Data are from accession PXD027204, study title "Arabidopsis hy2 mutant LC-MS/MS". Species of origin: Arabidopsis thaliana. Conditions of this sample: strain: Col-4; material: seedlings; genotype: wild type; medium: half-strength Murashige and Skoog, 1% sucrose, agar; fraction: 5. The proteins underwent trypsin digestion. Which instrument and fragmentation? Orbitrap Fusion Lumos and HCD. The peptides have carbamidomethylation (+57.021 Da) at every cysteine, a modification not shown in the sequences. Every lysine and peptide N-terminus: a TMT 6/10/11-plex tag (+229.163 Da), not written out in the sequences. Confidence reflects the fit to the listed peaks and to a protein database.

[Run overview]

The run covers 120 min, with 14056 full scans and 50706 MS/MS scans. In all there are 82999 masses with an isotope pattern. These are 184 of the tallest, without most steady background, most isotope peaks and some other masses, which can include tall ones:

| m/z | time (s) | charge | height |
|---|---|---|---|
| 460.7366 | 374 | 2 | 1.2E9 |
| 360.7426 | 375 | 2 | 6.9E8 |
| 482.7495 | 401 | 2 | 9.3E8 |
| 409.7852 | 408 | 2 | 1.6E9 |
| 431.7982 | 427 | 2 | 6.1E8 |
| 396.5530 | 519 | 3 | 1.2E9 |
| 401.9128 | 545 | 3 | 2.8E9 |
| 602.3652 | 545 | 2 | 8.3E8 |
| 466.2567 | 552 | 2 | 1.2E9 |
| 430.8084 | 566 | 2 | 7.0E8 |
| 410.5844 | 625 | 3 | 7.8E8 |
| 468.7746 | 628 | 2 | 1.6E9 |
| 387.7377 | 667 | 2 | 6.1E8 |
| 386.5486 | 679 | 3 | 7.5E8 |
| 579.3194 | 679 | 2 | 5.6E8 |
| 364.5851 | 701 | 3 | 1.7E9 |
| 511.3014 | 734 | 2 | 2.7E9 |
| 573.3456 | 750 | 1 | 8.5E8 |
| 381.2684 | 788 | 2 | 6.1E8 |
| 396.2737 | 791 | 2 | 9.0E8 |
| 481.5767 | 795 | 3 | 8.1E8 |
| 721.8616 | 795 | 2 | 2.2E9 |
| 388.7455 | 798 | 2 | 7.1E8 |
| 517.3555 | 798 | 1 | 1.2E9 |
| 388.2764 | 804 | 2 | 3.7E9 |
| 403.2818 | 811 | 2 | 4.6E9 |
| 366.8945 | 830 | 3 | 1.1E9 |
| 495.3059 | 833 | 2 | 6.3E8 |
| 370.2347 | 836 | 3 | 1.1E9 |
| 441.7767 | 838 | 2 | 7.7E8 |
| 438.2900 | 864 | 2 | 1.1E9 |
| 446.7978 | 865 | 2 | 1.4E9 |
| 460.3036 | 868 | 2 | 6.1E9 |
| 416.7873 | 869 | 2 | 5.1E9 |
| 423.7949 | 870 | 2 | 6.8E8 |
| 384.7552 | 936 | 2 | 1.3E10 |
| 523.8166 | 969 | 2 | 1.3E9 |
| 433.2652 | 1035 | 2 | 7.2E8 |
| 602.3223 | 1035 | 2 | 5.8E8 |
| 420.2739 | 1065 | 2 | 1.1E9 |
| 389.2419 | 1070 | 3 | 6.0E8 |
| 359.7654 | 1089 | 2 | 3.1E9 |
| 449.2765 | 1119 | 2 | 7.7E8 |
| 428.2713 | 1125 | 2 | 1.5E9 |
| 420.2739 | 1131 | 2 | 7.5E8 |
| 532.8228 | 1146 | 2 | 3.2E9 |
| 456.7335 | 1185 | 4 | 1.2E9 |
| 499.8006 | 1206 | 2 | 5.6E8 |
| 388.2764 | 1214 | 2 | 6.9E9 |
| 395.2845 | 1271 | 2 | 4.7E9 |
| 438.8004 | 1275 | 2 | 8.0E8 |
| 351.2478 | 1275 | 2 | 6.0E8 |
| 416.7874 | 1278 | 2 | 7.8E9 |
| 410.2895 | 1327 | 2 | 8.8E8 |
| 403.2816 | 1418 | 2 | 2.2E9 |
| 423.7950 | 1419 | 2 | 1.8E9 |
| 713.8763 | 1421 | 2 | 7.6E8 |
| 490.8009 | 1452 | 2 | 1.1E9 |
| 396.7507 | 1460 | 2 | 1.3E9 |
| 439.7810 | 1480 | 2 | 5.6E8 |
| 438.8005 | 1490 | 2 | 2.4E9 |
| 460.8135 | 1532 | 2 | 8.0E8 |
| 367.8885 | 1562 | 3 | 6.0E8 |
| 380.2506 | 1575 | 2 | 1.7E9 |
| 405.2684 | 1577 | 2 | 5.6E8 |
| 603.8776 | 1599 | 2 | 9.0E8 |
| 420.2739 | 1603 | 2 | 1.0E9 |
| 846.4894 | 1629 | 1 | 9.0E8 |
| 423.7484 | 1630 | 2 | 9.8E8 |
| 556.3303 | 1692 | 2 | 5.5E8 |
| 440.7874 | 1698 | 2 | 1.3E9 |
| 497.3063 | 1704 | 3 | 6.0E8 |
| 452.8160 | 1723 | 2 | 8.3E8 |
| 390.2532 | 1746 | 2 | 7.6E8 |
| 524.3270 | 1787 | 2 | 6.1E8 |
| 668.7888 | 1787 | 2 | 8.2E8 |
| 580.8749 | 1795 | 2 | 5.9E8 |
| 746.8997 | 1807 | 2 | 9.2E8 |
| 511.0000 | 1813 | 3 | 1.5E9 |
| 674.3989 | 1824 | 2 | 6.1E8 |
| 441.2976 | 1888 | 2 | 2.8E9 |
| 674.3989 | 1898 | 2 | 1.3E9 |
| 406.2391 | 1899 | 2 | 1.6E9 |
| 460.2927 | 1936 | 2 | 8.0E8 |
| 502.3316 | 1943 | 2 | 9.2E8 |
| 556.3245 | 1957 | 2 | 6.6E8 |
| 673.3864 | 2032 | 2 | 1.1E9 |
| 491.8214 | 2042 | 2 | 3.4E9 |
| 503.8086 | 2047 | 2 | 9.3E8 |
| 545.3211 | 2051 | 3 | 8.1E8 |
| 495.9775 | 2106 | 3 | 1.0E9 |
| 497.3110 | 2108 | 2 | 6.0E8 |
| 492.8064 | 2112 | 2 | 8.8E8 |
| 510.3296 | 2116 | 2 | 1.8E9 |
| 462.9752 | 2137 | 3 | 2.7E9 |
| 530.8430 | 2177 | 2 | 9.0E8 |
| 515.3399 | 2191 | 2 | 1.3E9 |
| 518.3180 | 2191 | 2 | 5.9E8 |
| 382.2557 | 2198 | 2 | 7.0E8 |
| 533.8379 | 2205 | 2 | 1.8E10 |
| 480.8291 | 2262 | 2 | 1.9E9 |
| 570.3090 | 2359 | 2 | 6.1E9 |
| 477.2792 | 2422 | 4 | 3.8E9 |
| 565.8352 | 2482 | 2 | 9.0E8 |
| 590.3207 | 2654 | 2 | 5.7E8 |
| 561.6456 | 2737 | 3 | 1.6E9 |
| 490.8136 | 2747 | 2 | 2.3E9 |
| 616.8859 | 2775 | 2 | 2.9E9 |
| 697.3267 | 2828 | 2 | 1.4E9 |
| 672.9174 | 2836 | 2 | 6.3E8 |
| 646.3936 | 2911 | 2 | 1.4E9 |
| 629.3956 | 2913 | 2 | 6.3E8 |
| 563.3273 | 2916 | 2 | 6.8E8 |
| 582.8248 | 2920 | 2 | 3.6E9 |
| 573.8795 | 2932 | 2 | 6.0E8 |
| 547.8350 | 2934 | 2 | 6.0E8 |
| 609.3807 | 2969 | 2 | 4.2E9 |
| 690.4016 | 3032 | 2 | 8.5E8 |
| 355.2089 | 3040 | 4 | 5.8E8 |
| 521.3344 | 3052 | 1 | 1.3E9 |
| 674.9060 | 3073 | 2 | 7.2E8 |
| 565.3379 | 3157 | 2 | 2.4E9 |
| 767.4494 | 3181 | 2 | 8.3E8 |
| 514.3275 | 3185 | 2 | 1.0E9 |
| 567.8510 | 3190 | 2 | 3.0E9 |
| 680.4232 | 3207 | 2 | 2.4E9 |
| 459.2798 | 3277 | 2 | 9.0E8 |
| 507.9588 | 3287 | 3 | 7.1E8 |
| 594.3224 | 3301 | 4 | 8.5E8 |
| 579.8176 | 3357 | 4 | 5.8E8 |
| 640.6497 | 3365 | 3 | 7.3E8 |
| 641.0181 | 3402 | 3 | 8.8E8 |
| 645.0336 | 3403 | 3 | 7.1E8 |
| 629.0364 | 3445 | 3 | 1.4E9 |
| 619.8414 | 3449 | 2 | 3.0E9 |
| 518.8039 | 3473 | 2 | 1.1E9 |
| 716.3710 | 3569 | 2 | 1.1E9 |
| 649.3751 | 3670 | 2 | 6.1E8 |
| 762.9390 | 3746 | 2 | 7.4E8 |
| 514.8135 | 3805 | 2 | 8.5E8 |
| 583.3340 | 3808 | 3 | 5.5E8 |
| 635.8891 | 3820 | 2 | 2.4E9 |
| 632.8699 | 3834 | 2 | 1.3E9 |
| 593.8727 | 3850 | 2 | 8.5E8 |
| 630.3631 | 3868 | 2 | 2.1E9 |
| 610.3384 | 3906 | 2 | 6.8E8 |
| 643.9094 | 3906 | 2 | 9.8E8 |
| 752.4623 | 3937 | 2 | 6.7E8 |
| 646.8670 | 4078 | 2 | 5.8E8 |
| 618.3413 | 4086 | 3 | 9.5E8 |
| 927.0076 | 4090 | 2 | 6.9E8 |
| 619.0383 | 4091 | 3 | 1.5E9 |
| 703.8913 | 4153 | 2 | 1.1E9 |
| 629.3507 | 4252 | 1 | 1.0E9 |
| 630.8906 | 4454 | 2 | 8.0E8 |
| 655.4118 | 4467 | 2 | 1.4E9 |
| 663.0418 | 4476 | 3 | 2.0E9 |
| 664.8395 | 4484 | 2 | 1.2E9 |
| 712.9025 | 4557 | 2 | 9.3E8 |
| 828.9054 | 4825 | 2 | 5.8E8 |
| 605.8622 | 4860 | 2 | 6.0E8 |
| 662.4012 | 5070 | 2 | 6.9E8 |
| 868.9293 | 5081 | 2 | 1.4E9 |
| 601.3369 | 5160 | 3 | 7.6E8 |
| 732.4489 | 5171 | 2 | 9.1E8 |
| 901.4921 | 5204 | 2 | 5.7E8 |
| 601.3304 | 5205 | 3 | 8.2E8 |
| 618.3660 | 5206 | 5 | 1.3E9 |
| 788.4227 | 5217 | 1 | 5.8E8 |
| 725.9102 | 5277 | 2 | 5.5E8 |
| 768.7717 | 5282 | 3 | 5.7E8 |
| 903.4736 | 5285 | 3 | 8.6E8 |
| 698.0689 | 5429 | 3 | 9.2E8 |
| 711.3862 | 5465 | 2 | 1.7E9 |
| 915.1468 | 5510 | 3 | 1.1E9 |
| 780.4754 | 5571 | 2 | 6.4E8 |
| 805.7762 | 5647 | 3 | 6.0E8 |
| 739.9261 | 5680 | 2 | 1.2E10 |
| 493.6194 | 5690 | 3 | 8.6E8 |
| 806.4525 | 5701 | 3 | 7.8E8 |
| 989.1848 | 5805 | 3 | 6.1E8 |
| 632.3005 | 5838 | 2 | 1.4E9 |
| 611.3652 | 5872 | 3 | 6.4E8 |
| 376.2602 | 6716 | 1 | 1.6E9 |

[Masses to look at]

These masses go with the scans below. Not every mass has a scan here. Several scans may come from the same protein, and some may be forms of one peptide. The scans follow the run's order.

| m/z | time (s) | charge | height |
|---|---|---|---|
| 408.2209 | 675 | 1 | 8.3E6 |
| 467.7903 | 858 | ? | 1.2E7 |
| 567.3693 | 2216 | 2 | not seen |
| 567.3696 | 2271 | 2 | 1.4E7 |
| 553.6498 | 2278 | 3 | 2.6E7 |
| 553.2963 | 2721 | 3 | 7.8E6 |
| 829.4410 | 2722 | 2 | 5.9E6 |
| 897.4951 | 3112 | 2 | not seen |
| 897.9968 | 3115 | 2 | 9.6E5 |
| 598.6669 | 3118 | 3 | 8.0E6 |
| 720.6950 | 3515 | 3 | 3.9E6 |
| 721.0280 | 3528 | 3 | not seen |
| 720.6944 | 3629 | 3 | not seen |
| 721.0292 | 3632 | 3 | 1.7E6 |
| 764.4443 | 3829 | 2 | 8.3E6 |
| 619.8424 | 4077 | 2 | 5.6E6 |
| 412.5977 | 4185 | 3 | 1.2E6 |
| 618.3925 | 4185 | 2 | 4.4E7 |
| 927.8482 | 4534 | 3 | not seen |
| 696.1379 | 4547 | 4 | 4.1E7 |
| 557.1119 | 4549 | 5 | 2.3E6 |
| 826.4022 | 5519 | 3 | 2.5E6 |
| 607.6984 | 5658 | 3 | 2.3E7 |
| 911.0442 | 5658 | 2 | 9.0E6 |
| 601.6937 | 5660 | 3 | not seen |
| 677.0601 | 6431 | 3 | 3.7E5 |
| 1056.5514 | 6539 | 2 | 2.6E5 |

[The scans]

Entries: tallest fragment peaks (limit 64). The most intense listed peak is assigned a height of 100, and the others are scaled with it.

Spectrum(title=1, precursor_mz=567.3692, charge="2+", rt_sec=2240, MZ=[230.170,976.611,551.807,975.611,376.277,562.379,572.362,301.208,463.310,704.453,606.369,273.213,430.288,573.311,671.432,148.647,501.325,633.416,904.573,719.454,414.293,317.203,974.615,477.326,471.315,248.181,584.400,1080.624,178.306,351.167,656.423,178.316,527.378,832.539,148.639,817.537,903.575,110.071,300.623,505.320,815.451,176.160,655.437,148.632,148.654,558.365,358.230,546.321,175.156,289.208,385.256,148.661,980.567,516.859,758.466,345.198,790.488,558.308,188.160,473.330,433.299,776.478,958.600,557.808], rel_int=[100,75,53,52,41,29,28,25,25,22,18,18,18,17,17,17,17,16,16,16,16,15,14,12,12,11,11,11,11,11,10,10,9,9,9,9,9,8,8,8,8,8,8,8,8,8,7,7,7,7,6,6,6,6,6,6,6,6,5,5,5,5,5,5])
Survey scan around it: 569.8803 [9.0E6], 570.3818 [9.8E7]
Match: SLAAVSK
Confidence: high, 99%
Competing matches: none found
Source protein: Rhodanese-like domain-containing protein 10 (STR10, Q9SR92)
Fragment annotation:
376.28,y(1)
463.31,y(2)
562.38,y(3)
633.42,y(4)
704.45,y(5)
817.54,y(6)
317.20,b(1)
430.29,b(2)
501.33,b(3)
572.36,b(4)
671.43,b(5)
758.47,b(6)
289.21,a(1)
473.33,a(3)
558.37,prec-H2O^2+
230.17,cleaved tag

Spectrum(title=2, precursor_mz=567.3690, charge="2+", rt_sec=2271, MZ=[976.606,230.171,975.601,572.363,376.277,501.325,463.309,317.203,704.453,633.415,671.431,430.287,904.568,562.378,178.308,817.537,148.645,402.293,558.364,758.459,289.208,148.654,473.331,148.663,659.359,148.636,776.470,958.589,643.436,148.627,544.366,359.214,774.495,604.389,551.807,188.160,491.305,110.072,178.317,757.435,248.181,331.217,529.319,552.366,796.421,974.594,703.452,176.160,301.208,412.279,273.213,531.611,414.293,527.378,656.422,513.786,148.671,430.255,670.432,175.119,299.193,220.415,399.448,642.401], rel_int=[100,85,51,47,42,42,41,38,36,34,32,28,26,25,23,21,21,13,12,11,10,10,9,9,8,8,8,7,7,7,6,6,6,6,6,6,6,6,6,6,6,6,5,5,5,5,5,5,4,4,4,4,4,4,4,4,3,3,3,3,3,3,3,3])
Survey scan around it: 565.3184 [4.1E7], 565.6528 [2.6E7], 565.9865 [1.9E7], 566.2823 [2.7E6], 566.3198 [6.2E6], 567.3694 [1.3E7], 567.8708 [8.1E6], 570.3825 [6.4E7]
Same precursor as scan 1. The peaks in common include that scan's b(5), b(6), y(1), y(2), y(3), y(4), y(5) and y(6).
Match: SLAAVSK
Confidence: high, 99%
Competing matches: none found
Source protein: Rhodanese-like domain-containing protein 10 (STR10, Q9SR92)
Fragment annotation:
376.28,y(1)
463.31,y(2)
562.38,y(3)
633.42,y(4)
704.45,y(5)
817.54,y(6)
317.20,b(1)
430.29,b(2)
501.33,b(3)
572.36,b(4)
671.43,b(5)
758.46,b(6)
544.37,y(3)-H2O
412.28,b(2)-H2O
289.21,a(1)
402.29,a(2)
473.33,a(3)
643.44,a(5)
558.36,prec-H2O^2+
230.17,cleaved tag

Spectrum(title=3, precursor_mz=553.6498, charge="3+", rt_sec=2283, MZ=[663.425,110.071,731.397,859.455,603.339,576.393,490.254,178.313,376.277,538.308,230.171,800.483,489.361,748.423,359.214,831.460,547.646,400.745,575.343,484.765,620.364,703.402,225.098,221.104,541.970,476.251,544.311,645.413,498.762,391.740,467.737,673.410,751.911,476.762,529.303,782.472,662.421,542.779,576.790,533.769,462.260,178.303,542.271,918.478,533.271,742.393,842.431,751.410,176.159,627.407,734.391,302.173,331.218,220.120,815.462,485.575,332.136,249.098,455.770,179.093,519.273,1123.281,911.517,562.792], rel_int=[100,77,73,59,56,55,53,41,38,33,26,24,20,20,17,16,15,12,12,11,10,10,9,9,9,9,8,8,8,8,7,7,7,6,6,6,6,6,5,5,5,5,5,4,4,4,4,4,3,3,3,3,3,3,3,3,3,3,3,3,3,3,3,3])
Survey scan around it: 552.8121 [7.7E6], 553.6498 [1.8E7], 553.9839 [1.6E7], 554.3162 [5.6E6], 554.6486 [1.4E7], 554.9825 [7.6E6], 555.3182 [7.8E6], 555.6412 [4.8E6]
Match: EMLQQHSSLK
Confidence: high, 99%
Competing matches: none found
Source protein: Endoplasmin homolog (HSP90-7, Q9STX5)
Fragment annotation:
376.28,y(1)
489.36,y(2)
576.39,y(3)
663.43,y(4)
800.48,y(5)
400.75,y(5)^2+
359.21,b(1)
490.25,b(2)
603.34,b(3)
731.40,b(4)
859.46,b(5)
498.76,b(6)^2+
542.27,b(7)^2+
645.41,y(4)-H2O
782.47,y(5)-H2O
391.74,y(5)-H2O^2+
911.52,y(6)-NH3
455.77,y(6)-H2O^2+
842.43,b(5)-NH3
533.27,b(7)-H2O^2+
533.77,b(7)-NH3^2+
576.79,b(8)-H2O^2+
331.22,a(1)
462.26,a(2)
575.34,a(3)
703.40,a(4)
831.46,a(5)
547.65,prec-H2O^3+
225.10,int. HS
110.07,imm(H)
230.17,cleaved tag

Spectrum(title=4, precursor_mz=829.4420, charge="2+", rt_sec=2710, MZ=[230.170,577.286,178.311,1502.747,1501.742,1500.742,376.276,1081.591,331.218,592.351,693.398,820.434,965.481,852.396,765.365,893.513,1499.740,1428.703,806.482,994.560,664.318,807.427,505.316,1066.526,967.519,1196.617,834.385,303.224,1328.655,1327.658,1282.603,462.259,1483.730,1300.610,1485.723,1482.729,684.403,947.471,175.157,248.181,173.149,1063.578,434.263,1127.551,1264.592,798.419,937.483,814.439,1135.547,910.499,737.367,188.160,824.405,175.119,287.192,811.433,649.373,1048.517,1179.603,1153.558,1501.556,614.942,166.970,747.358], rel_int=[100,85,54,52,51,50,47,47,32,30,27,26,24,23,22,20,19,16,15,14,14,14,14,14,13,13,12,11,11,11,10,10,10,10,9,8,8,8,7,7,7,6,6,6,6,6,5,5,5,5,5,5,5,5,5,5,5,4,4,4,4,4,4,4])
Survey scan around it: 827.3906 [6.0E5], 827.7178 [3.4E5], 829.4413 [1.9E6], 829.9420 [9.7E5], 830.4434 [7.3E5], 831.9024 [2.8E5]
Match: TMDSTSLTSEK
Confidence: high, 99%
Competing matches: none found
Source protein: Proteasome subunit alpha type-4-A (PAC1, O81148)
Fragment annotation:
376.28,y(1)
505.32,y(2)
592.35,y(3)
693.40,y(4)
806.48,y(5)
893.51,y(6)
994.56,y(7)
1081.59,y(8)
1196.62,y(9)
1327.66,y(10)
331.22,b(1)
462.26,b(2)
577.29,b(3)
664.32,b(4)
765.37,b(5)
852.40,b(6)
965.48,b(7)
1066.53,b(8)
1153.56,b(9)
1282.60,b(10)
1063.58,y(8)-H2O
1179.60,y(9)-NH3
747.36,b(5)-H2O
834.39,b(6)-H2O
947.47,b(7)-H2O
1048.52,b(8)-H2O
1135.55,b(9)-H2O
1264.59,b(10)-H2O
303.22,a(1)
434.26,a(2)
737.37,a(5)
824.41,a(6)
937.48,a(7)
820.43,prec-H2O^2+
230.17,cleaved tag
1328.66,y(10) M+1

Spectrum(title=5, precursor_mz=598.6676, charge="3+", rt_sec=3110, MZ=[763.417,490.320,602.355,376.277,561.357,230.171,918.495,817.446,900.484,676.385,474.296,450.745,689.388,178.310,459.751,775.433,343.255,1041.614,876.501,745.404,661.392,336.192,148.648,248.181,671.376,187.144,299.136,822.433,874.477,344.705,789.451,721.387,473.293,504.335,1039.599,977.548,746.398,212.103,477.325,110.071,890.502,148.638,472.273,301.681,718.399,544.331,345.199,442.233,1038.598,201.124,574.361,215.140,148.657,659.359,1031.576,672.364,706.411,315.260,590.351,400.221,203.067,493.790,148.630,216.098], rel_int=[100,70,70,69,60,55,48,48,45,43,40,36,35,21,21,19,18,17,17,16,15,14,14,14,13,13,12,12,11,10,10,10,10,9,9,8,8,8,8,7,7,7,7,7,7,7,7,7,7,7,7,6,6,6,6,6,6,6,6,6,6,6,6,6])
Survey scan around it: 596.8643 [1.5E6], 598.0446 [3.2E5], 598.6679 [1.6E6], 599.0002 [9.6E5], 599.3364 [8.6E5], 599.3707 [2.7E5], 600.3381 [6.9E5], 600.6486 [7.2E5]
Match: IMQSQTLSDANK
Confidence: high, 99%
Competing matches: none found
Source protein: Endoplasmin homolog (HSP90-7, Q9STX5)
Fragment annotation:
376.28,y(1)
490.32,y(2)
561.36,y(3)
676.39,y(4)
763.42,y(5)
876.50,y(6)
977.55,y(7)
343.26,b(1)
474.30,b(2)
602.36,b(3)
689.39,b(4)
817.45,b(5)
918.50,b(6)
1031.58,b(7)
473.29,y(2)-NH3
544.33,y(3)-NH3
659.36,y(4)-NH3
745.40,y(5)-H2O
746.40,y(5)-NH3
671.38,b(4)-H2O
672.36,b(4)-NH3
900.48,b(6)-H2O
315.26,a(1)
574.36,a(3)
789.45,a(5)
890.50,a(6)
187.14,int. TL-CO
201.12,int. LS
203.07,int. SD
215.14,int. TL
216.10,int. QS
230.17,cleaved tag
Looks chimeric with: FNVANPTTGCQK (3+, m/z 598.99): y(2) 504.34, b(3) 590.35, b(4) 661.39, y(4) 721.39, b(5) 775.43, y(5) 822.43

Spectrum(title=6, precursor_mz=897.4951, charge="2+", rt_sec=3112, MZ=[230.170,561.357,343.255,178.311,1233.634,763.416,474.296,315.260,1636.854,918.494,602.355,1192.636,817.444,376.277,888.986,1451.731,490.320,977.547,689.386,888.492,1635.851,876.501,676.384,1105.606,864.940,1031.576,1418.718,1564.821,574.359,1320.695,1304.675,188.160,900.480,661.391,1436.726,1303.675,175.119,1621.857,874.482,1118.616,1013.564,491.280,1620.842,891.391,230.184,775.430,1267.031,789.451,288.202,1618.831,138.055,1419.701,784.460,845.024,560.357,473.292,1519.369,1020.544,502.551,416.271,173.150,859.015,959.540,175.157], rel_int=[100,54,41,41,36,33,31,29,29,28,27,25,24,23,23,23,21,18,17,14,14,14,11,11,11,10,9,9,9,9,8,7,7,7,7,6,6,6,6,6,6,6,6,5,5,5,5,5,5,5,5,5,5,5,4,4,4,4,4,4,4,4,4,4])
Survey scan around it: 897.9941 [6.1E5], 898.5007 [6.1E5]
The same neutral mass as scan 5, in a different charge state and at about the same time. Recurring here: that scan's b(7), y(1), y(2), y(3), y(4), y(5), y(6) and y(7).
Match: IMQSQTLSDANK
Confidence: high, 99%
Competing matches: none found
Source protein: Endoplasmin homolog (HSP90-7, Q9STX5)
Fragment annotation:
376.28,y(1)
490.32,y(2)
561.36,y(3)
676.38,y(4)
763.42,y(5)
876.50,y(6)
977.55,y(7)
1105.61,y(8)
1192.64,y(9)
1320.70,y(10)
1451.73,y(11)
343.26,b(1)
474.30,b(2)
602.36,b(3)
689.39,b(4)
817.44,b(5)
918.49,b(6)
1031.58,b(7)
1118.62,b(8)
1233.63,b(9)
1304.68,b(10)
1418.72,b(11)
473.29,y(2)-NH3
959.54,y(7)-H2O
1303.68,y(10)-NH3
900.48,b(6)-H2O
1013.56,b(7)-H2O
315.26,a(1)
574.36,a(3)
661.39,a(4)
789.45,a(5)
888.49,prec-H2O^2+
888.99,prec-NH3^2+
230.17,cleaved tag

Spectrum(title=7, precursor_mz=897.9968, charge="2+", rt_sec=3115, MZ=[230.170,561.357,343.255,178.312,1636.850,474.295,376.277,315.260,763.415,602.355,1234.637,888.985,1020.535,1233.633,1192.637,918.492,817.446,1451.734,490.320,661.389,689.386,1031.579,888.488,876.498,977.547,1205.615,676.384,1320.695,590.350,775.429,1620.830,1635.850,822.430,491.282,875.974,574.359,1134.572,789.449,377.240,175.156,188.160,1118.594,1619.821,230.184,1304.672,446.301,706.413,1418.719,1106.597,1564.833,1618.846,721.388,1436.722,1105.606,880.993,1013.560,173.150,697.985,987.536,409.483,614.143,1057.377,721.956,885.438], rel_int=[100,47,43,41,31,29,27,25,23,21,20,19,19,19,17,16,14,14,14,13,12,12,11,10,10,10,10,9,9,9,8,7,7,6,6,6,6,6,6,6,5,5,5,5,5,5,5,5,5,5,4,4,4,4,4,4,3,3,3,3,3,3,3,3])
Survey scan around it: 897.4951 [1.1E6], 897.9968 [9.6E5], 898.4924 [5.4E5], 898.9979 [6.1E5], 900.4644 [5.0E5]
Match: IMQSQTLSDANK via the M+1 peak
Confidence: high, 99%
Competing matches: none found
Source protein: Endoplasmin homolog (HSP90-7, Q9STX5)
Fragment annotation:
376.28,y(1)
490.32,y(2)
561.36,y(3)
676.38,y(4)
763.42,y(5)
876.50,y(6)
977.55,y(7)
1105.61,y(8)
1192.64,y(9)
1320.70,y(10)
1451.73,y(11)
343.26,b(1)
474.30,b(2)
602.36,b(3)
689.39,b(4)
817.45,b(5)
918.49,b(6)
1031.58,b(7)
1233.63,b(9)
1304.67,b(10)
1418.72,b(11)
1013.56,b(7)-H2O
315.26,a(1)
446.30,a(2)
574.36,a(3)
661.39,a(4)
789.45,a(5)
888.49,prec-H2O^2+
888.99,prec-NH3^2+
230.17,cleaved tag
1234.64,b(9) M+1

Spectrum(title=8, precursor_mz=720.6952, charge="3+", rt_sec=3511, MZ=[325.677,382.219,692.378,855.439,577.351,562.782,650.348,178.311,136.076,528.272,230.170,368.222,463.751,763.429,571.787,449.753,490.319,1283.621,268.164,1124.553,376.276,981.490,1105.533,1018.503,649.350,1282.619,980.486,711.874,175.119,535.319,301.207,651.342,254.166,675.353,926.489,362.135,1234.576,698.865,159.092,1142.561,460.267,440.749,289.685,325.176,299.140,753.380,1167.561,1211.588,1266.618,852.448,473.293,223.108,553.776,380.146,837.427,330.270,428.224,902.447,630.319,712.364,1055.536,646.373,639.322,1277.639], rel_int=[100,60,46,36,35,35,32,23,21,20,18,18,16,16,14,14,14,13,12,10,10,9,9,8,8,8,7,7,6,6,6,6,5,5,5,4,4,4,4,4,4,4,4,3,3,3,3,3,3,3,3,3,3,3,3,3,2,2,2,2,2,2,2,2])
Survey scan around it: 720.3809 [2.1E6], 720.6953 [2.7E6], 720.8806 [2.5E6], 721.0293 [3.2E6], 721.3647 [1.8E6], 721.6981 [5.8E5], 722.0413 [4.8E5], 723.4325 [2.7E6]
Match: APHDLYESYYN(deam)SNK
Confidence: high, 99%
Competing matches: none found
Source protein: Endoplasmin homolog (HSP90-7, Q9STX5)
Fragment annotation:
376.28,y(1)
490.32,y(2)
577.35,y(3)
692.38,y(4)
855.44,y(5)
428.22,y(5)^2+
1018.50,y(6)
1105.53,y(7)
1234.58,y(8)
301.21,b(1)
535.32,b(3)
268.16,b(3)^2+
650.35,b(4)
325.68,b(4)^2+
763.43,b(5)
382.22,b(5)^2+
926.49,b(6)
463.75,b(6)^2+
1055.54,b(7)
528.27,b(7)^2+
1142.56,b(8)
571.79,b(8)^2+
473.29,y(2)-NH3
675.35,y(4)-NH3
837.43,y(5)-H2O
1124.55,b(8)-H2O
562.78,b(8)-H2O^2+
362.14,int. YES-H2O
380.15,int. YES
136.08,imm(Y)
230.17,cleaved tag

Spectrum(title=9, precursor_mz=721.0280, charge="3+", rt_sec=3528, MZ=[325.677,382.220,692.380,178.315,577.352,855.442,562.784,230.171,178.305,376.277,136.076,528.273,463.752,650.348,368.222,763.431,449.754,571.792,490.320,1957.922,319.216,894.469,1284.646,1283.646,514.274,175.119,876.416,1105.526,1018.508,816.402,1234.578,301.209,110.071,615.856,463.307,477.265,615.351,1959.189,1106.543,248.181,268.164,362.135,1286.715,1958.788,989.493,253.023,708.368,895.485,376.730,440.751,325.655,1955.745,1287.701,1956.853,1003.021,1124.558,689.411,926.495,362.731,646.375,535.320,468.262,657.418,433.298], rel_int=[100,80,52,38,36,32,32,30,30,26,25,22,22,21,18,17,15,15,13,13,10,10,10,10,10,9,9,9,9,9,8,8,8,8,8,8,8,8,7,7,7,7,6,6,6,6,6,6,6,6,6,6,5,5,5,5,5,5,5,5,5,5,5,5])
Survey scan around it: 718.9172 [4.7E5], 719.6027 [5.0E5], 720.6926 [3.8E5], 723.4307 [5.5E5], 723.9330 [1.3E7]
Match: APHDLYESYYN(deam)SNK via the M+1 peak
Confidence: fairly high, 90%
Competing matches: none found
Source protein: Endoplasmin homolog (HSP90-7, Q9STX5)
Fragment annotation:
376.28,y(1)
490.32,y(2)
577.35,y(3)
692.38,y(4)
855.44,y(5)
1018.51,y(6)
1234.58,y(8)
301.21,b(1)
535.32,b(3)
268.16,b(3)^2+
650.35,b(4)
325.68,b(4)^2+
763.43,b(5)
382.22,b(5)^2+
926.50,b(6)
463.75,b(6)^2+
528.27,b(7)^2+
571.79,b(8)^2+
1124.56,b(8)-H2O
562.78,b(8)-H2O^2+
110.07,imm(H)
136.08,imm(Y)
230.17,cleaved tag

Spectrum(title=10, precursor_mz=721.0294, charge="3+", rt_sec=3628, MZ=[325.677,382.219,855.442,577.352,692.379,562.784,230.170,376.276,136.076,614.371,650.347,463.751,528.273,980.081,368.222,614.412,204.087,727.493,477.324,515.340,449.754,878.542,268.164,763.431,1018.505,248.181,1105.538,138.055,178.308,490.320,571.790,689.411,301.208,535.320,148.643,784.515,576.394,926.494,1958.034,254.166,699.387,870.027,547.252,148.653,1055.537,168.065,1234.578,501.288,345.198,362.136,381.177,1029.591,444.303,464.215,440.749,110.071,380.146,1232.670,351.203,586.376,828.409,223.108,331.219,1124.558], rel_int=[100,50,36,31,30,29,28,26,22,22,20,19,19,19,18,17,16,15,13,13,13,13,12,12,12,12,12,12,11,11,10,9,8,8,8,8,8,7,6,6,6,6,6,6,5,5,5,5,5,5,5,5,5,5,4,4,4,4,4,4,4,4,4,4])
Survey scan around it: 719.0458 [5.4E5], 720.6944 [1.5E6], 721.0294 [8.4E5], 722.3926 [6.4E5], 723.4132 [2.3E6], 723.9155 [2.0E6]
Match: APHDLYESYYN(deam)SNK via the M+1 peak
Confidence: fairly high, 90%
Competing matches: none found
Source protein: Endoplasmin homolog (HSP90-7, Q9STX5)
Fragment annotation:
376.28,y(1)
490.32,y(2)
577.35,y(3)
692.38,y(4)
855.44,y(5)
1018.51,y(6)
1105.54,y(7)
1234.58,y(8)
301.21,b(1)
535.32,b(3)
268.16,b(3)^2+
650.35,b(4)
325.68,b(4)^2+
763.43,b(5)
382.22,b(5)^2+
926.49,b(6)
463.75,b(6)^2+
1055.54,b(7)
528.27,b(7)^2+
571.79,b(8)^2+
1124.56,b(8)-H2O
562.78,b(8)-H2O^2+
362.14,int. YES-H2O
380.15,int. YES
110.07,imm(H)
136.08,imm(Y)
230.17,cleaved tag

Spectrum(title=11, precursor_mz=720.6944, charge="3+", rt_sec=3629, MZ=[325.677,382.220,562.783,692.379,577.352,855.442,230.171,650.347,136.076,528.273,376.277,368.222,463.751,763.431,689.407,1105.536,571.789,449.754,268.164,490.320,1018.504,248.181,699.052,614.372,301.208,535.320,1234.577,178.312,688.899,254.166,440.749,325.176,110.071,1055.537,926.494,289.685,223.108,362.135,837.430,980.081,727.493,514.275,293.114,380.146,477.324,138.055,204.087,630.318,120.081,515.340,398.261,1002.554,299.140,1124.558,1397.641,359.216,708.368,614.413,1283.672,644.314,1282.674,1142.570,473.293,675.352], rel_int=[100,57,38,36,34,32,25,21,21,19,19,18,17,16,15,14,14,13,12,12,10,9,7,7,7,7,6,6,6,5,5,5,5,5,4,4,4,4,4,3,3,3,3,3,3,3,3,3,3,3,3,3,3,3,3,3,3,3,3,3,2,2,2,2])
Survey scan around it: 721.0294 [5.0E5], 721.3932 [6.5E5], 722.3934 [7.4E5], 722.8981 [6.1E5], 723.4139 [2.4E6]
Same precursor as scan 8, but 2 min later. Shared peaks include scan 8's y(1), y(2), y(3), y(4), y(5), y(6), y(7) and y(8).
Match: APHDLYESYYN(deam)SNK
Confidence: high, 99%
Competing matches: none found
Source protein: Endoplasmin homolog (HSP90-7, Q9STX5)
Fragment annotation:
376.28,y(1)
490.32,y(2)
577.35,y(3)
692.38,y(4)
855.44,y(5)
1018.50,y(6)
1105.54,y(7)
1234.58,y(8)
1397.64,y(9)
301.21,b(1)
398.26,b(2)
535.32,b(3)
268.16,b(3)^2+
650.35,b(4)
325.68,b(4)^2+
763.43,b(5)
382.22,b(5)^2+
926.49,b(6)
463.75,b(6)^2+
1055.54,b(7)
528.27,b(7)^2+
1142.57,b(8)
571.79,b(8)^2+
473.29,y(2)-NH3
675.35,y(4)-NH3
837.43,y(5)-H2O
1124.56,b(8)-H2O
562.78,b(8)-H2O^2+
644.31,b(9)-H2O^2+
293.11,int. YE
362.14,int. YES-H2O
380.15,int. YES
110.07,imm(H)
136.08,imm(Y)
230.17,cleaved tag

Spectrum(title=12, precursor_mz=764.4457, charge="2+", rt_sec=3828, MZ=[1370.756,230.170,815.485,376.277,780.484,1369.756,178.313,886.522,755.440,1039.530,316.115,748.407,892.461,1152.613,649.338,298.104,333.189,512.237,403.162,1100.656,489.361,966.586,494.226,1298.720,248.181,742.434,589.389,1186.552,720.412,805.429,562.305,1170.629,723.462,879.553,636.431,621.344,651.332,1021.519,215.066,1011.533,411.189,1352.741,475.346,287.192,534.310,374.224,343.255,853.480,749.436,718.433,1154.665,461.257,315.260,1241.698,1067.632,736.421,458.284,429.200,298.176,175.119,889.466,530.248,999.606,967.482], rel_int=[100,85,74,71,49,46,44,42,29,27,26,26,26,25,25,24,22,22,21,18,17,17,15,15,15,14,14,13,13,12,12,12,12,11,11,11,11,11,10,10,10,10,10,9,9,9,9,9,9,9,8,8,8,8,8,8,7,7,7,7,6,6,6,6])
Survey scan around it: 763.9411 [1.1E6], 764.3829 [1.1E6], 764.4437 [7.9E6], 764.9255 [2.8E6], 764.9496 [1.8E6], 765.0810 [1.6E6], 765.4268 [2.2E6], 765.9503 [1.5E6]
Match: GSSTSVGSFLK
Confidence: high, 99%
Competing matches: none found
Source protein: Probable polyamine oxidase 5 (PAO5, Q9SU79)
Fragment annotation:
376.28,y(1)
489.36,y(2)
636.43,y(3)
723.46,y(4)
780.48,y(5)
879.55,y(6)
966.59,y(7)
1067.63,y(8)
1154.67,y(9)
1241.70,y(10)
287.19,b(1)
374.22,b(2)
461.26,b(3)
562.31,b(4)
649.34,b(5)
748.41,b(6)
805.43,b(7)
892.46,b(8)
1039.53,b(9)
1152.61,b(10)
1021.52,b(9)-H2O
534.31,a(4)
621.34,a(5)
720.41,a(6)
1011.53,a(9)
755.44,prec-H2O^2+
230.17,cleaved tag

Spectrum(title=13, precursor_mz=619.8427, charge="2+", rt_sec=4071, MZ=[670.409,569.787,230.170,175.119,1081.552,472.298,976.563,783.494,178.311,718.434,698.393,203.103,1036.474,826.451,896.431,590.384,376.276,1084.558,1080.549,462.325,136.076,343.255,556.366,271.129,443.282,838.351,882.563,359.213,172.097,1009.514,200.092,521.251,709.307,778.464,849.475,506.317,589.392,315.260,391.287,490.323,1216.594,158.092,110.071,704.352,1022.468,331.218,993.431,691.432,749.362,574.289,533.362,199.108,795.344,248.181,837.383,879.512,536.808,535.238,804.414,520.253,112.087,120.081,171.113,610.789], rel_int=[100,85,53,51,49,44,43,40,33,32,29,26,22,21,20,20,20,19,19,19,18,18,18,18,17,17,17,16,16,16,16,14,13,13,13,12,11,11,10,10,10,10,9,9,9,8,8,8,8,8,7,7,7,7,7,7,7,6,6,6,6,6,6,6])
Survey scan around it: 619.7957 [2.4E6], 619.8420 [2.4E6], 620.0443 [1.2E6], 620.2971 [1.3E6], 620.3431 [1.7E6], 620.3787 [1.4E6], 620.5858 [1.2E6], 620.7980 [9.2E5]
Match: LFVEMSQR
Confidence: high, 99%
Competing matches: none found
Source protein: Probable polyamine oxidase 5 (PAO5, Q9SU79)
Fragment annotation:
175.12,y(1)
521.25,y(4)
749.36,y(6)
896.43,y(7)
343.26,b(1)
490.32,b(2)
589.39,b(3)
718.43,b(4)
849.48,b(5)
158.09,y(1)-NH3
315.26,a(1)
462.33,a(2)
112.09,imm(R-NH3)
120.08,imm(F)
230.17,cleaved tag

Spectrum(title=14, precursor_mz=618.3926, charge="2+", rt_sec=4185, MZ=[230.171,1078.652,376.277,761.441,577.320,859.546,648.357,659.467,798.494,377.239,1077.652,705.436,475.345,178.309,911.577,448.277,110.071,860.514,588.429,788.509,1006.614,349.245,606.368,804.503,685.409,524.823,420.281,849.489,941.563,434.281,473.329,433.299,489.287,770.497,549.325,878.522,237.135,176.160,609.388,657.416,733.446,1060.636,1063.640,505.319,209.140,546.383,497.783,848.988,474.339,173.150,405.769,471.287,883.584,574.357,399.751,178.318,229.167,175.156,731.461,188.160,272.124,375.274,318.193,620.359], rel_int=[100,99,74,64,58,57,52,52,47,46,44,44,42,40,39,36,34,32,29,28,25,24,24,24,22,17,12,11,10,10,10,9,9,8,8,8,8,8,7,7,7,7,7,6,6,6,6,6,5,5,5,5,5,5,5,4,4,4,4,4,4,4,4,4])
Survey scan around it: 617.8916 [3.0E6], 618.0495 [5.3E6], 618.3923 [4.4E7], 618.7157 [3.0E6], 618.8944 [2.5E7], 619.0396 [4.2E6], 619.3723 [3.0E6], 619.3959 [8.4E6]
Match: FAEALVK
Confidence: high, 99%
Competing matches: none found
Source protein: Peroxidase 44 (PER44, Q93V93)
Fragment annotation:
376.28,y(1)
475.35,y(2)
588.43,y(3)
659.47,y(4)
788.51,y(5)
859.55,y(6)
377.24,b(1)
448.28,b(2)
577.32,b(3)
648.36,b(4)
761.44,b(5)
860.51,b(6)
770.50,y(5)-H2O
349.25,a(1)
420.28,a(2)
549.33,a(3)
620.36,a(4)
733.45,a(5)
609.39,prec-H2O^2+
272.12,int. AEA
230.17,cleaved tag
Looks chimeric with: TTGPVLIHVVTEK (3+, m/z 618.05): b(3) 489.29, y(2) 505.32, y(3) 606.37, b(5) 685.41, y(4) 705.44, b(6) 798.49, y(5) 804.50, b(7) 911.58, y(6) 941.56

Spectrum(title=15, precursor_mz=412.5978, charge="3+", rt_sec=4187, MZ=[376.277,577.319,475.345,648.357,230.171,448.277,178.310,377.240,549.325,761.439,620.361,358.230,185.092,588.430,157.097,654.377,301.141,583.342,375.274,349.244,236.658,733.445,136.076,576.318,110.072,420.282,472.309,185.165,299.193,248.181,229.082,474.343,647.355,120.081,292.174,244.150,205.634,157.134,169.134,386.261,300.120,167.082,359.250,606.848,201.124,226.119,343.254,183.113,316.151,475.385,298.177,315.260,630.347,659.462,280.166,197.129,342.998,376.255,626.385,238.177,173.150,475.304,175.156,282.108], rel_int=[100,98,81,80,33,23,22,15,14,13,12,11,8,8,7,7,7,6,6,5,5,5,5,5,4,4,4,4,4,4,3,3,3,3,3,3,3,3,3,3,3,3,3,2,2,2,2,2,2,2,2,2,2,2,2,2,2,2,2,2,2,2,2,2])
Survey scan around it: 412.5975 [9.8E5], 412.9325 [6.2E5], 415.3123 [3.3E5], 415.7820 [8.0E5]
The same neutral mass as scan 14, in a different charge state and at about the same time. The peaks in common include that scan's b(2), b(3), b(4), b(5), y(1), y(2), y(3) and y(4).
Match: FAEALVK
Confidence: fairly high, 95%
Competing matches: none found
Source protein: Peroxidase 44 (PER44, Q93V93)
Fragment annotation:
376.28,y(1)
475.35,y(2)
238.18,y(2)^2+
588.43,y(3)
659.46,y(4)
377.24,b(1)
448.28,b(2)
577.32,b(3)
648.36,b(4)
761.44,b(5)
359.25,y(1)-NH3
630.35,b(4)-H2O
349.24,a(1)
420.28,a(2)
549.33,a(3)
620.36,a(4)
733.45,a(5)
120.08,imm(F)
230.17,cleaved tag

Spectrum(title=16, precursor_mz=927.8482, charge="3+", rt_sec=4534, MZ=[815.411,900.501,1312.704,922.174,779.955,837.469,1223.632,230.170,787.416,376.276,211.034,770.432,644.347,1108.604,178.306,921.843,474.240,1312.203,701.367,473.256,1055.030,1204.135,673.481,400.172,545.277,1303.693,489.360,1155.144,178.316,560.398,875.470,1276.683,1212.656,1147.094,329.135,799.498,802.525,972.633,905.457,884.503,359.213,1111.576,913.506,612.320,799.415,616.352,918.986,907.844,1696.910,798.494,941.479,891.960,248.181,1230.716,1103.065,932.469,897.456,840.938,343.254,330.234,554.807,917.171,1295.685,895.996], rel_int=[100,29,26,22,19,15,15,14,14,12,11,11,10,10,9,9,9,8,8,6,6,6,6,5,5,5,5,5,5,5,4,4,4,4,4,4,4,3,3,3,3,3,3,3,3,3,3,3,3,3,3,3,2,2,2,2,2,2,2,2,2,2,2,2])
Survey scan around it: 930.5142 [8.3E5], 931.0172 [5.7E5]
Match: QDYKDDATREEAVELALK
Confidence: high, 99%
Competing matches: none found
Source protein: Proteasome subunit alpha type-4-A (PAC1, O81148)
Fragment annotation:
376.28,y(1)
489.36,y(2)
560.40,y(3)
673.48,y(4)
802.53,y(5)
972.63,y(7)
1230.72,y(9)
779.96,y(12)^2+
837.47,y(13)^2+
1155.14,y(16)^2+
770.43,y(16)^3+
1212.66,y(17)^2+
473.26,b(2)
1108.60,b(5)
554.81,b(5)^2+
1223.63,b(6)
612.32,b(6)^2+
840.94,b(10)^2+
905.46,b(11)^2+
1055.03,b(14)^2+
1111.58,b(15)^2+
1147.09,b(16)^2+
1204.14,y(17)-NH3^2+
932.47,b(12)-NH3^2+
1103.07,b(15)-NH3^2+
330.23,a(1)
921.84,prec-H2O^3+
922.17,prec-NH3^3+
230.17,cleaved tag

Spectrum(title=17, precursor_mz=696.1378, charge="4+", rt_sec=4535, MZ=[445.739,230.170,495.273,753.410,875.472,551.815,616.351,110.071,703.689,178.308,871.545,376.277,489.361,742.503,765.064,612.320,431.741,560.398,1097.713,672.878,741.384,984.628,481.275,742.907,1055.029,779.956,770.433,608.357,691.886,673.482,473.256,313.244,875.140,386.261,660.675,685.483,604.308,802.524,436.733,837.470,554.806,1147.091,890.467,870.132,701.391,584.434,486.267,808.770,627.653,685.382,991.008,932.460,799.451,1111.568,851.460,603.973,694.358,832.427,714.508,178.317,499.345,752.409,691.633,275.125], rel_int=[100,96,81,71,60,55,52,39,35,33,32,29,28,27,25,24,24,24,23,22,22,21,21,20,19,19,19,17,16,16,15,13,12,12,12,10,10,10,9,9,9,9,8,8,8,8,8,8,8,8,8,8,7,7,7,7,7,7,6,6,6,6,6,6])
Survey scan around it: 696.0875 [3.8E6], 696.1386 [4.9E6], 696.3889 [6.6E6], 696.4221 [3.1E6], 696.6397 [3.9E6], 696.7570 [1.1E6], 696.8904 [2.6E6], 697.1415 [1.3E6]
Same neutral mass as scan 16, in a different charge state and at about the same time. Shared peaks include that scan's y(1), y(2), y(3), y(4), y(5), y(12)^2+, y(13)^2+ and y(16)^3+.
Match: QDYKDDATREEAVELALK
Confidence: high, 99%
Competing matches: none found
Source protein: Proteasome subunit alpha type-4-A (PAC1, O81148)
Fragment annotation:
376.28,y(1)
489.36,y(2)
560.40,y(3)
673.48,y(4)
802.52,y(5)
779.96,y(12)^2+
837.47,y(13)^2+
770.43,y(16)^3+
808.77,y(17)^3+
473.26,b(2)
554.81,b(5)^2+
612.32,b(6)^2+
603.97,b(11)^3+
627.65,b(12)^3+
660.68,b(13)^3+
1055.03,b(14)^2+
703.69,b(14)^3+
1111.57,b(15)^2+
741.38,b(15)^3+
1147.09,b(16)^2+
765.06,b(16)^3+
832.43,b(10)-NH3^2+
932.46,b(12)-NH3^2+
691.63,prec-H2O^4+
691.89,prec-NH3^4+
230.17,cleaved tag
604.31,b(11)^3+ M+1

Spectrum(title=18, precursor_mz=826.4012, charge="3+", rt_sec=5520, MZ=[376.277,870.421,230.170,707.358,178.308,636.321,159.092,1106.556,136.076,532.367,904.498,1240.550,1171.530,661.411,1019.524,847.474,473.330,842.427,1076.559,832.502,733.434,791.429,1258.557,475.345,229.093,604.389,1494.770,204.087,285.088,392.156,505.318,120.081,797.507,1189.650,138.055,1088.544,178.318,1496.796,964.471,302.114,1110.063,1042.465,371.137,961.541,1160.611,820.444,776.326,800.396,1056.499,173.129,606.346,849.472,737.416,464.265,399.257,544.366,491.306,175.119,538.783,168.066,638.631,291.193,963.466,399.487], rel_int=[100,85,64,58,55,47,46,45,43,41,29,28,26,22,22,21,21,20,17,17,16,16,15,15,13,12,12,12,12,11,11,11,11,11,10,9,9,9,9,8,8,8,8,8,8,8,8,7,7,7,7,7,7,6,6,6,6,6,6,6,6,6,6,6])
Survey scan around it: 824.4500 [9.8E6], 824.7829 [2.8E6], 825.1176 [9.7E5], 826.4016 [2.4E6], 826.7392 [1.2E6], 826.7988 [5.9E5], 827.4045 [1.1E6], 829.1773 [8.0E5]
Match: SGFDAYWDSISN(deam)GGEEGVK
Confidence: fairly high, 90%
Competing matches: none found
Source protein: Probable polyamine oxidase 5 (PAO5, Q9SU79)
Fragment annotation:
376.28,y(1)
475.35,y(2)
532.37,y(3)
661.41,y(4)
847.47,y(6)
904.50,y(7)
1019.52,y(8)
1106.56,y(9)
636.32,b(4)
707.36,b(5)
870.42,b(6)
1056.50,b(7)
1171.53,b(8)
1258.56,b(9)
1088.54,y(9)-H2O
1240.55,b(9)-H2O
842.43,a(6)
302.11,int. WD
120.08,imm(F)
136.08,imm(Y)
159.09,imm(W)
230.17,cleaved tag

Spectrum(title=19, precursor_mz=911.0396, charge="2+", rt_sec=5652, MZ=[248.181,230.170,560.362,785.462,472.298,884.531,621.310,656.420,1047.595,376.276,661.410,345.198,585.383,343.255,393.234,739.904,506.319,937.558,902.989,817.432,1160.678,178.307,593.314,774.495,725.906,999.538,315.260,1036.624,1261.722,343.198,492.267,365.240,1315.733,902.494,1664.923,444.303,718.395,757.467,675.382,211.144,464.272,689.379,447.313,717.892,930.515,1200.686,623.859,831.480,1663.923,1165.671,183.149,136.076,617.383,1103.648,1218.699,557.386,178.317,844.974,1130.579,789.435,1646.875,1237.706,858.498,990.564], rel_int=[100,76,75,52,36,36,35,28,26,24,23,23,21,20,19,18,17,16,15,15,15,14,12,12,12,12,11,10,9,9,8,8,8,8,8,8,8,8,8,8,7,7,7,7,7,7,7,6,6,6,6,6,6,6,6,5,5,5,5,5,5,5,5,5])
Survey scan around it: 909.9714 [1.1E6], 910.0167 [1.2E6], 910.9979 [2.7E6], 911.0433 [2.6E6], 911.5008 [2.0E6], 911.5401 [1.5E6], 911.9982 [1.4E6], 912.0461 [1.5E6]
Match: LELAEVYLTPSK
Confidence: high, 99%
Competing matches: none found
Source protein: Proteasome subunit alpha type-4-A (PAC1, O81148)
Fragment annotation:
376.28,y(1)
560.36,y(3)
661.41,y(4)
774.50,y(5)
937.56,y(6)
1036.62,y(7)
1165.67,y(8)
343.26,b(1)
472.30,b(2)
585.38,b(3)
656.42,b(4)
785.46,b(5)
884.53,b(6)
1047.60,b(7)
1160.68,b(8)
1261.72,b(9)
757.47,y(5)-NH3
1218.70,y(9)-H2O
315.26,a(1)
444.30,a(2)
557.39,a(3)
136.08,imm(Y)
230.17,cleaved tag

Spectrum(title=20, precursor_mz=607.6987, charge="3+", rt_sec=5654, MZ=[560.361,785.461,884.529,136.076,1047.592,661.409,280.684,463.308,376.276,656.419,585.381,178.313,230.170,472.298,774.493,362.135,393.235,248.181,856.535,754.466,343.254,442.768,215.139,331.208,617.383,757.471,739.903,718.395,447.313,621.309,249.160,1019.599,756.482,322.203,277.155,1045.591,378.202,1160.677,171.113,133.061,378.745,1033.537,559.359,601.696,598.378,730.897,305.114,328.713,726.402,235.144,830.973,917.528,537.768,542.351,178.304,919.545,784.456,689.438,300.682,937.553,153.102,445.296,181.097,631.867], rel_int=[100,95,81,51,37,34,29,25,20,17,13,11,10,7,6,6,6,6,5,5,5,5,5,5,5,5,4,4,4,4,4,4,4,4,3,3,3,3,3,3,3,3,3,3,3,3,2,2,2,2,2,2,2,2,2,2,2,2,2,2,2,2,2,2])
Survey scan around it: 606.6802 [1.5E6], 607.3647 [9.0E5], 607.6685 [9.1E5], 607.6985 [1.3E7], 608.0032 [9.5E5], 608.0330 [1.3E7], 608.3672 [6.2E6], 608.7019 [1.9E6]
The same neutral mass as scan 19, at another charge and at about the same time. Recurring here: that scan's b(6), b(7), b(8), y(1), y(3), y(4), y(5) and y(6).
Match: LELAEVYLTPSK
Confidence: high, 99%
Competing matches: none found
Source protein: Proteasome subunit alpha type-4-A (PAC1, O81148)
Fragment annotation:
376.28,y(1)
463.31,y(2)
560.36,y(3)
280.68,y(3)^2+
661.41,y(4)
331.21,y(4)^2+
774.49,y(5)
937.55,y(6)
343.25,b(1)
472.30,b(2)
585.38,b(3)
656.42,b(4)
785.46,b(5)
884.53,b(6)
1047.59,b(7)
1160.68,b(8)
445.30,y(2)-H2O
542.35,y(3)-H2O
322.20,y(4)-H2O^2+
756.48,y(5)-H2O
757.47,y(5)-NH3
378.75,y(5)-H2O^2+
919.55,y(6)-H2O
1019.60,y(7)-NH3
856.54,a(6)
601.70,prec-H2O^3+
215.14,int. LT
249.16,int. YL-CO
277.16,int. YL
378.20,int. YLT
136.08,imm(Y)
230.17,cleaved tag

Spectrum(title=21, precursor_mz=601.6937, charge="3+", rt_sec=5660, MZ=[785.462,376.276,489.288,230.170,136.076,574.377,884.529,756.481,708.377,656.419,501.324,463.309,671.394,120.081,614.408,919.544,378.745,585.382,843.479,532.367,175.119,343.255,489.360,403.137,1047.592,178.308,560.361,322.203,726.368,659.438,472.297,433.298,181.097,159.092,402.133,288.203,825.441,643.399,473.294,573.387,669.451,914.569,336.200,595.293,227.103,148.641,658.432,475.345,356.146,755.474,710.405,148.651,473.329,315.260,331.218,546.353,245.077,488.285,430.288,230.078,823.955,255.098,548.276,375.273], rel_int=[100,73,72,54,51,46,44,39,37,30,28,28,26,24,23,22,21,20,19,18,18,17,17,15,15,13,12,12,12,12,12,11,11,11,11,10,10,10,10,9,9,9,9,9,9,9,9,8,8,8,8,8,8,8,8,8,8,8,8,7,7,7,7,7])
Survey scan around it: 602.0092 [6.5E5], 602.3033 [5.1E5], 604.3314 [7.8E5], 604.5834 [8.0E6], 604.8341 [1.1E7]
Compared with scan 19, the neutral mass is about 18.01 Da lighter. The peaks in common include that scan's b(2), b(3), b(4), b(5), b(6), b(7), y(1) and y(3). Moved by the same mass: scan 19's y(4) to 643.40, y(5) to 756.48, y(6) to 919.54.
Match: LELAEVYLT(-h2o)PSK
Confidence: fairly high, 90%
Competing matches: none found
Source protein: Proteasome subunit alpha type-4-A (PAC1, O81148)
Fragment annotation:
376.28,y(1)
463.31,y(2)
560.36,y(3)
643.40,y(4)
322.20,y(4)^2+
756.48,y(5)
378.75,y(5)^2+
919.54,y(6)
343.26,b(1)
472.30,b(2)
585.38,b(3)
656.42,b(4)
785.46,b(5)
884.53,b(6)
1047.59,b(7)
315.26,a(1)
181.10,int. T(-h2o)P
136.08,imm(Y)
230.17,cleaved tag

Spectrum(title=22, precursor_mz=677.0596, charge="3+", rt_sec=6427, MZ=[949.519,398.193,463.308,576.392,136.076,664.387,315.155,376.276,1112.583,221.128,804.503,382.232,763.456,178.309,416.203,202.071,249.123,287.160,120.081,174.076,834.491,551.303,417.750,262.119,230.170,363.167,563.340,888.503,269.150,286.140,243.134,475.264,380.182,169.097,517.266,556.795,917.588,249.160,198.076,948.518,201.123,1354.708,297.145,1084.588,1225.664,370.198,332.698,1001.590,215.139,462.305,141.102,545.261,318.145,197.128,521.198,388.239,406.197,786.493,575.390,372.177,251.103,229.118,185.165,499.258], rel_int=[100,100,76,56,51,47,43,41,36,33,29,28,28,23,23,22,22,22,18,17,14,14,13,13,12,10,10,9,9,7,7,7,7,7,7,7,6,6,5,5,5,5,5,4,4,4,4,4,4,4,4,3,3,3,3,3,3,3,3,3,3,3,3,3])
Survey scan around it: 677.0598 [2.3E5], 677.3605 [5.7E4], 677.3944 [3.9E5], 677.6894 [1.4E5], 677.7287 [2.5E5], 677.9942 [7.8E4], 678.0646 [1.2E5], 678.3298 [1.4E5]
Match: SAYLVADYIEVISK
Confidence: high, 99%
Competing matches: none found
Source protein: Endoplasmin homolog (HSP90-7, Q9STX5)
Fragment annotation:
376.28,y(1)
463.31,y(2)
576.39,y(3)
804.50,y(5)
917.59,y(6)
388.24,b(2)
551.30,b(3)
664.39,b(4)
763.46,b(5)
834.49,b(6)
949.52,b(7)
1112.58,b(8)
1225.66,b(9)
1354.71,b(10)
786.49,y(5)-H2O
1084.59,a(8)
201.12,int. IS
215.14,int. IE-CO
229.12,int. EV
243.13,int. IE
286.14,int. VAD
406.20,int. YIE
136.08,imm(Y)
230.17,cleaved tag

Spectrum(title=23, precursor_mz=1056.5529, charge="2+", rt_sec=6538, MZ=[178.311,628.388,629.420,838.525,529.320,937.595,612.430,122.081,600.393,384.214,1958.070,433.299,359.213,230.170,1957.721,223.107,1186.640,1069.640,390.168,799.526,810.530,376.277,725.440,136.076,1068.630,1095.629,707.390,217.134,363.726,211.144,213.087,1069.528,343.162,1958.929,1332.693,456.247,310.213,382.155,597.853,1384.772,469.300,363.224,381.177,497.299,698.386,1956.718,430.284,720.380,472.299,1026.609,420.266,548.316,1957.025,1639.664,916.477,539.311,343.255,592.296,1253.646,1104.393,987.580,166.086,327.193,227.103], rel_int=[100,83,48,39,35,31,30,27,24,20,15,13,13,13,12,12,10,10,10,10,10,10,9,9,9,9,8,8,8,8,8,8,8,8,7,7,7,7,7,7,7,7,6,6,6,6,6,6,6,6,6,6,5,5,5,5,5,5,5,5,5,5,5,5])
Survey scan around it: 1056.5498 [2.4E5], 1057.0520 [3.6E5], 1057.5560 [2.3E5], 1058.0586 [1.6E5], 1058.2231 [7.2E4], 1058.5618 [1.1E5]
Match: no confident match

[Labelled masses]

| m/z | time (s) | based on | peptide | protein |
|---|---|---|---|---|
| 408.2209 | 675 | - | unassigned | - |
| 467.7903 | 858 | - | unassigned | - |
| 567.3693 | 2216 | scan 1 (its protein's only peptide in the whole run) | SLAAVSK | STR10 (rests on one peptide) |
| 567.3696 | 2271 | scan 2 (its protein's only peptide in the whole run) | SLAAVSK | STR10 (rests on one peptide) |
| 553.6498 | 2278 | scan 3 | EMLQQHSSLK | HSP90-7 |
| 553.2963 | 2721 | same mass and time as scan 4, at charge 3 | TMDSTSLTSEK | PAC1 |
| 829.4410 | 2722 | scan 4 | TMDSTSLTSEK | PAC1 |
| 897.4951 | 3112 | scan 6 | IMQSQTLSDANK | HSP90-7 |
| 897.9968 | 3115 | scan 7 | IMQSQTLSDANK via the M+1 peak | HSP90-7 |
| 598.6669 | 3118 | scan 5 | IMQSQTLSDANK | HSP90-7 |
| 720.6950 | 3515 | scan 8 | APHDLYESYYN(deam)SNK | HSP90-7 |
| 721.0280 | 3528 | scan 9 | APHDLYESYYN(deam)SNK via the M+1 peak | HSP90-7 |
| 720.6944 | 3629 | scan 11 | APHDLYESYYN(deam)SNK | HSP90-7 |
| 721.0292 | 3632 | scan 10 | APHDLYESYYN(deam)SNK via the M+1 peak | HSP90-7 |
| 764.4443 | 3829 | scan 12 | GSSTSVGSFLK | PAO5 |
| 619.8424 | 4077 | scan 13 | LFVEMSQR | PAO5 |
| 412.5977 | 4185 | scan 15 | FAEALVK | PER44 |
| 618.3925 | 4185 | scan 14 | FAEALVK | PER44 |
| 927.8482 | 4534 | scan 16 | QDYKDDATREEAVELALK | PAC1 |
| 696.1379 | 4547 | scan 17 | QDYKDDATREEAVELALK | PAC1 |
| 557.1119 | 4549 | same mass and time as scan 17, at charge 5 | QDYKDDATREEAVELALK | PAC1 |
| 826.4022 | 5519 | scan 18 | SGFDAYWDSISN(deam)GGEEGVK | PAO5 |
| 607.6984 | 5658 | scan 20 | LELAEVYLTPSK | PAC1 |
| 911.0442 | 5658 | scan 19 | LELAEVYLTPSK | PAC1 |
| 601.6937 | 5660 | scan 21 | LELAEVYLT(-h2o)PSK | PAC1 |
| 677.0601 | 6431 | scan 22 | SAYLVADYIEVISK | HSP90-7 |
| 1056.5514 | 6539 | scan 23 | unassigned | - |

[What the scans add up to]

- Scans 3, 5, 6, 7, 8, 9, 10, 11 and 22: 4 peptides of Endoplasmin homolog (HSP90-7, Q9STX5). These scans cover residues 201-214, 400-413, 456-465 and 687-698 of its 823 residues.
- Scans 4, 16, 17, 19, 20 and 21: 3 peptides of Proteasome subunit alpha type-4-A (PAC1, O81148). These scans cover residues 177-194 and 199-221 of its 250 residues.
- Scans 12, 13 and 18: 3 peptides of Probable polyamine oxidase 5 (PAO5, Q9SU79). These scans cover residues 155-184 and 330-337 of its 533 residues.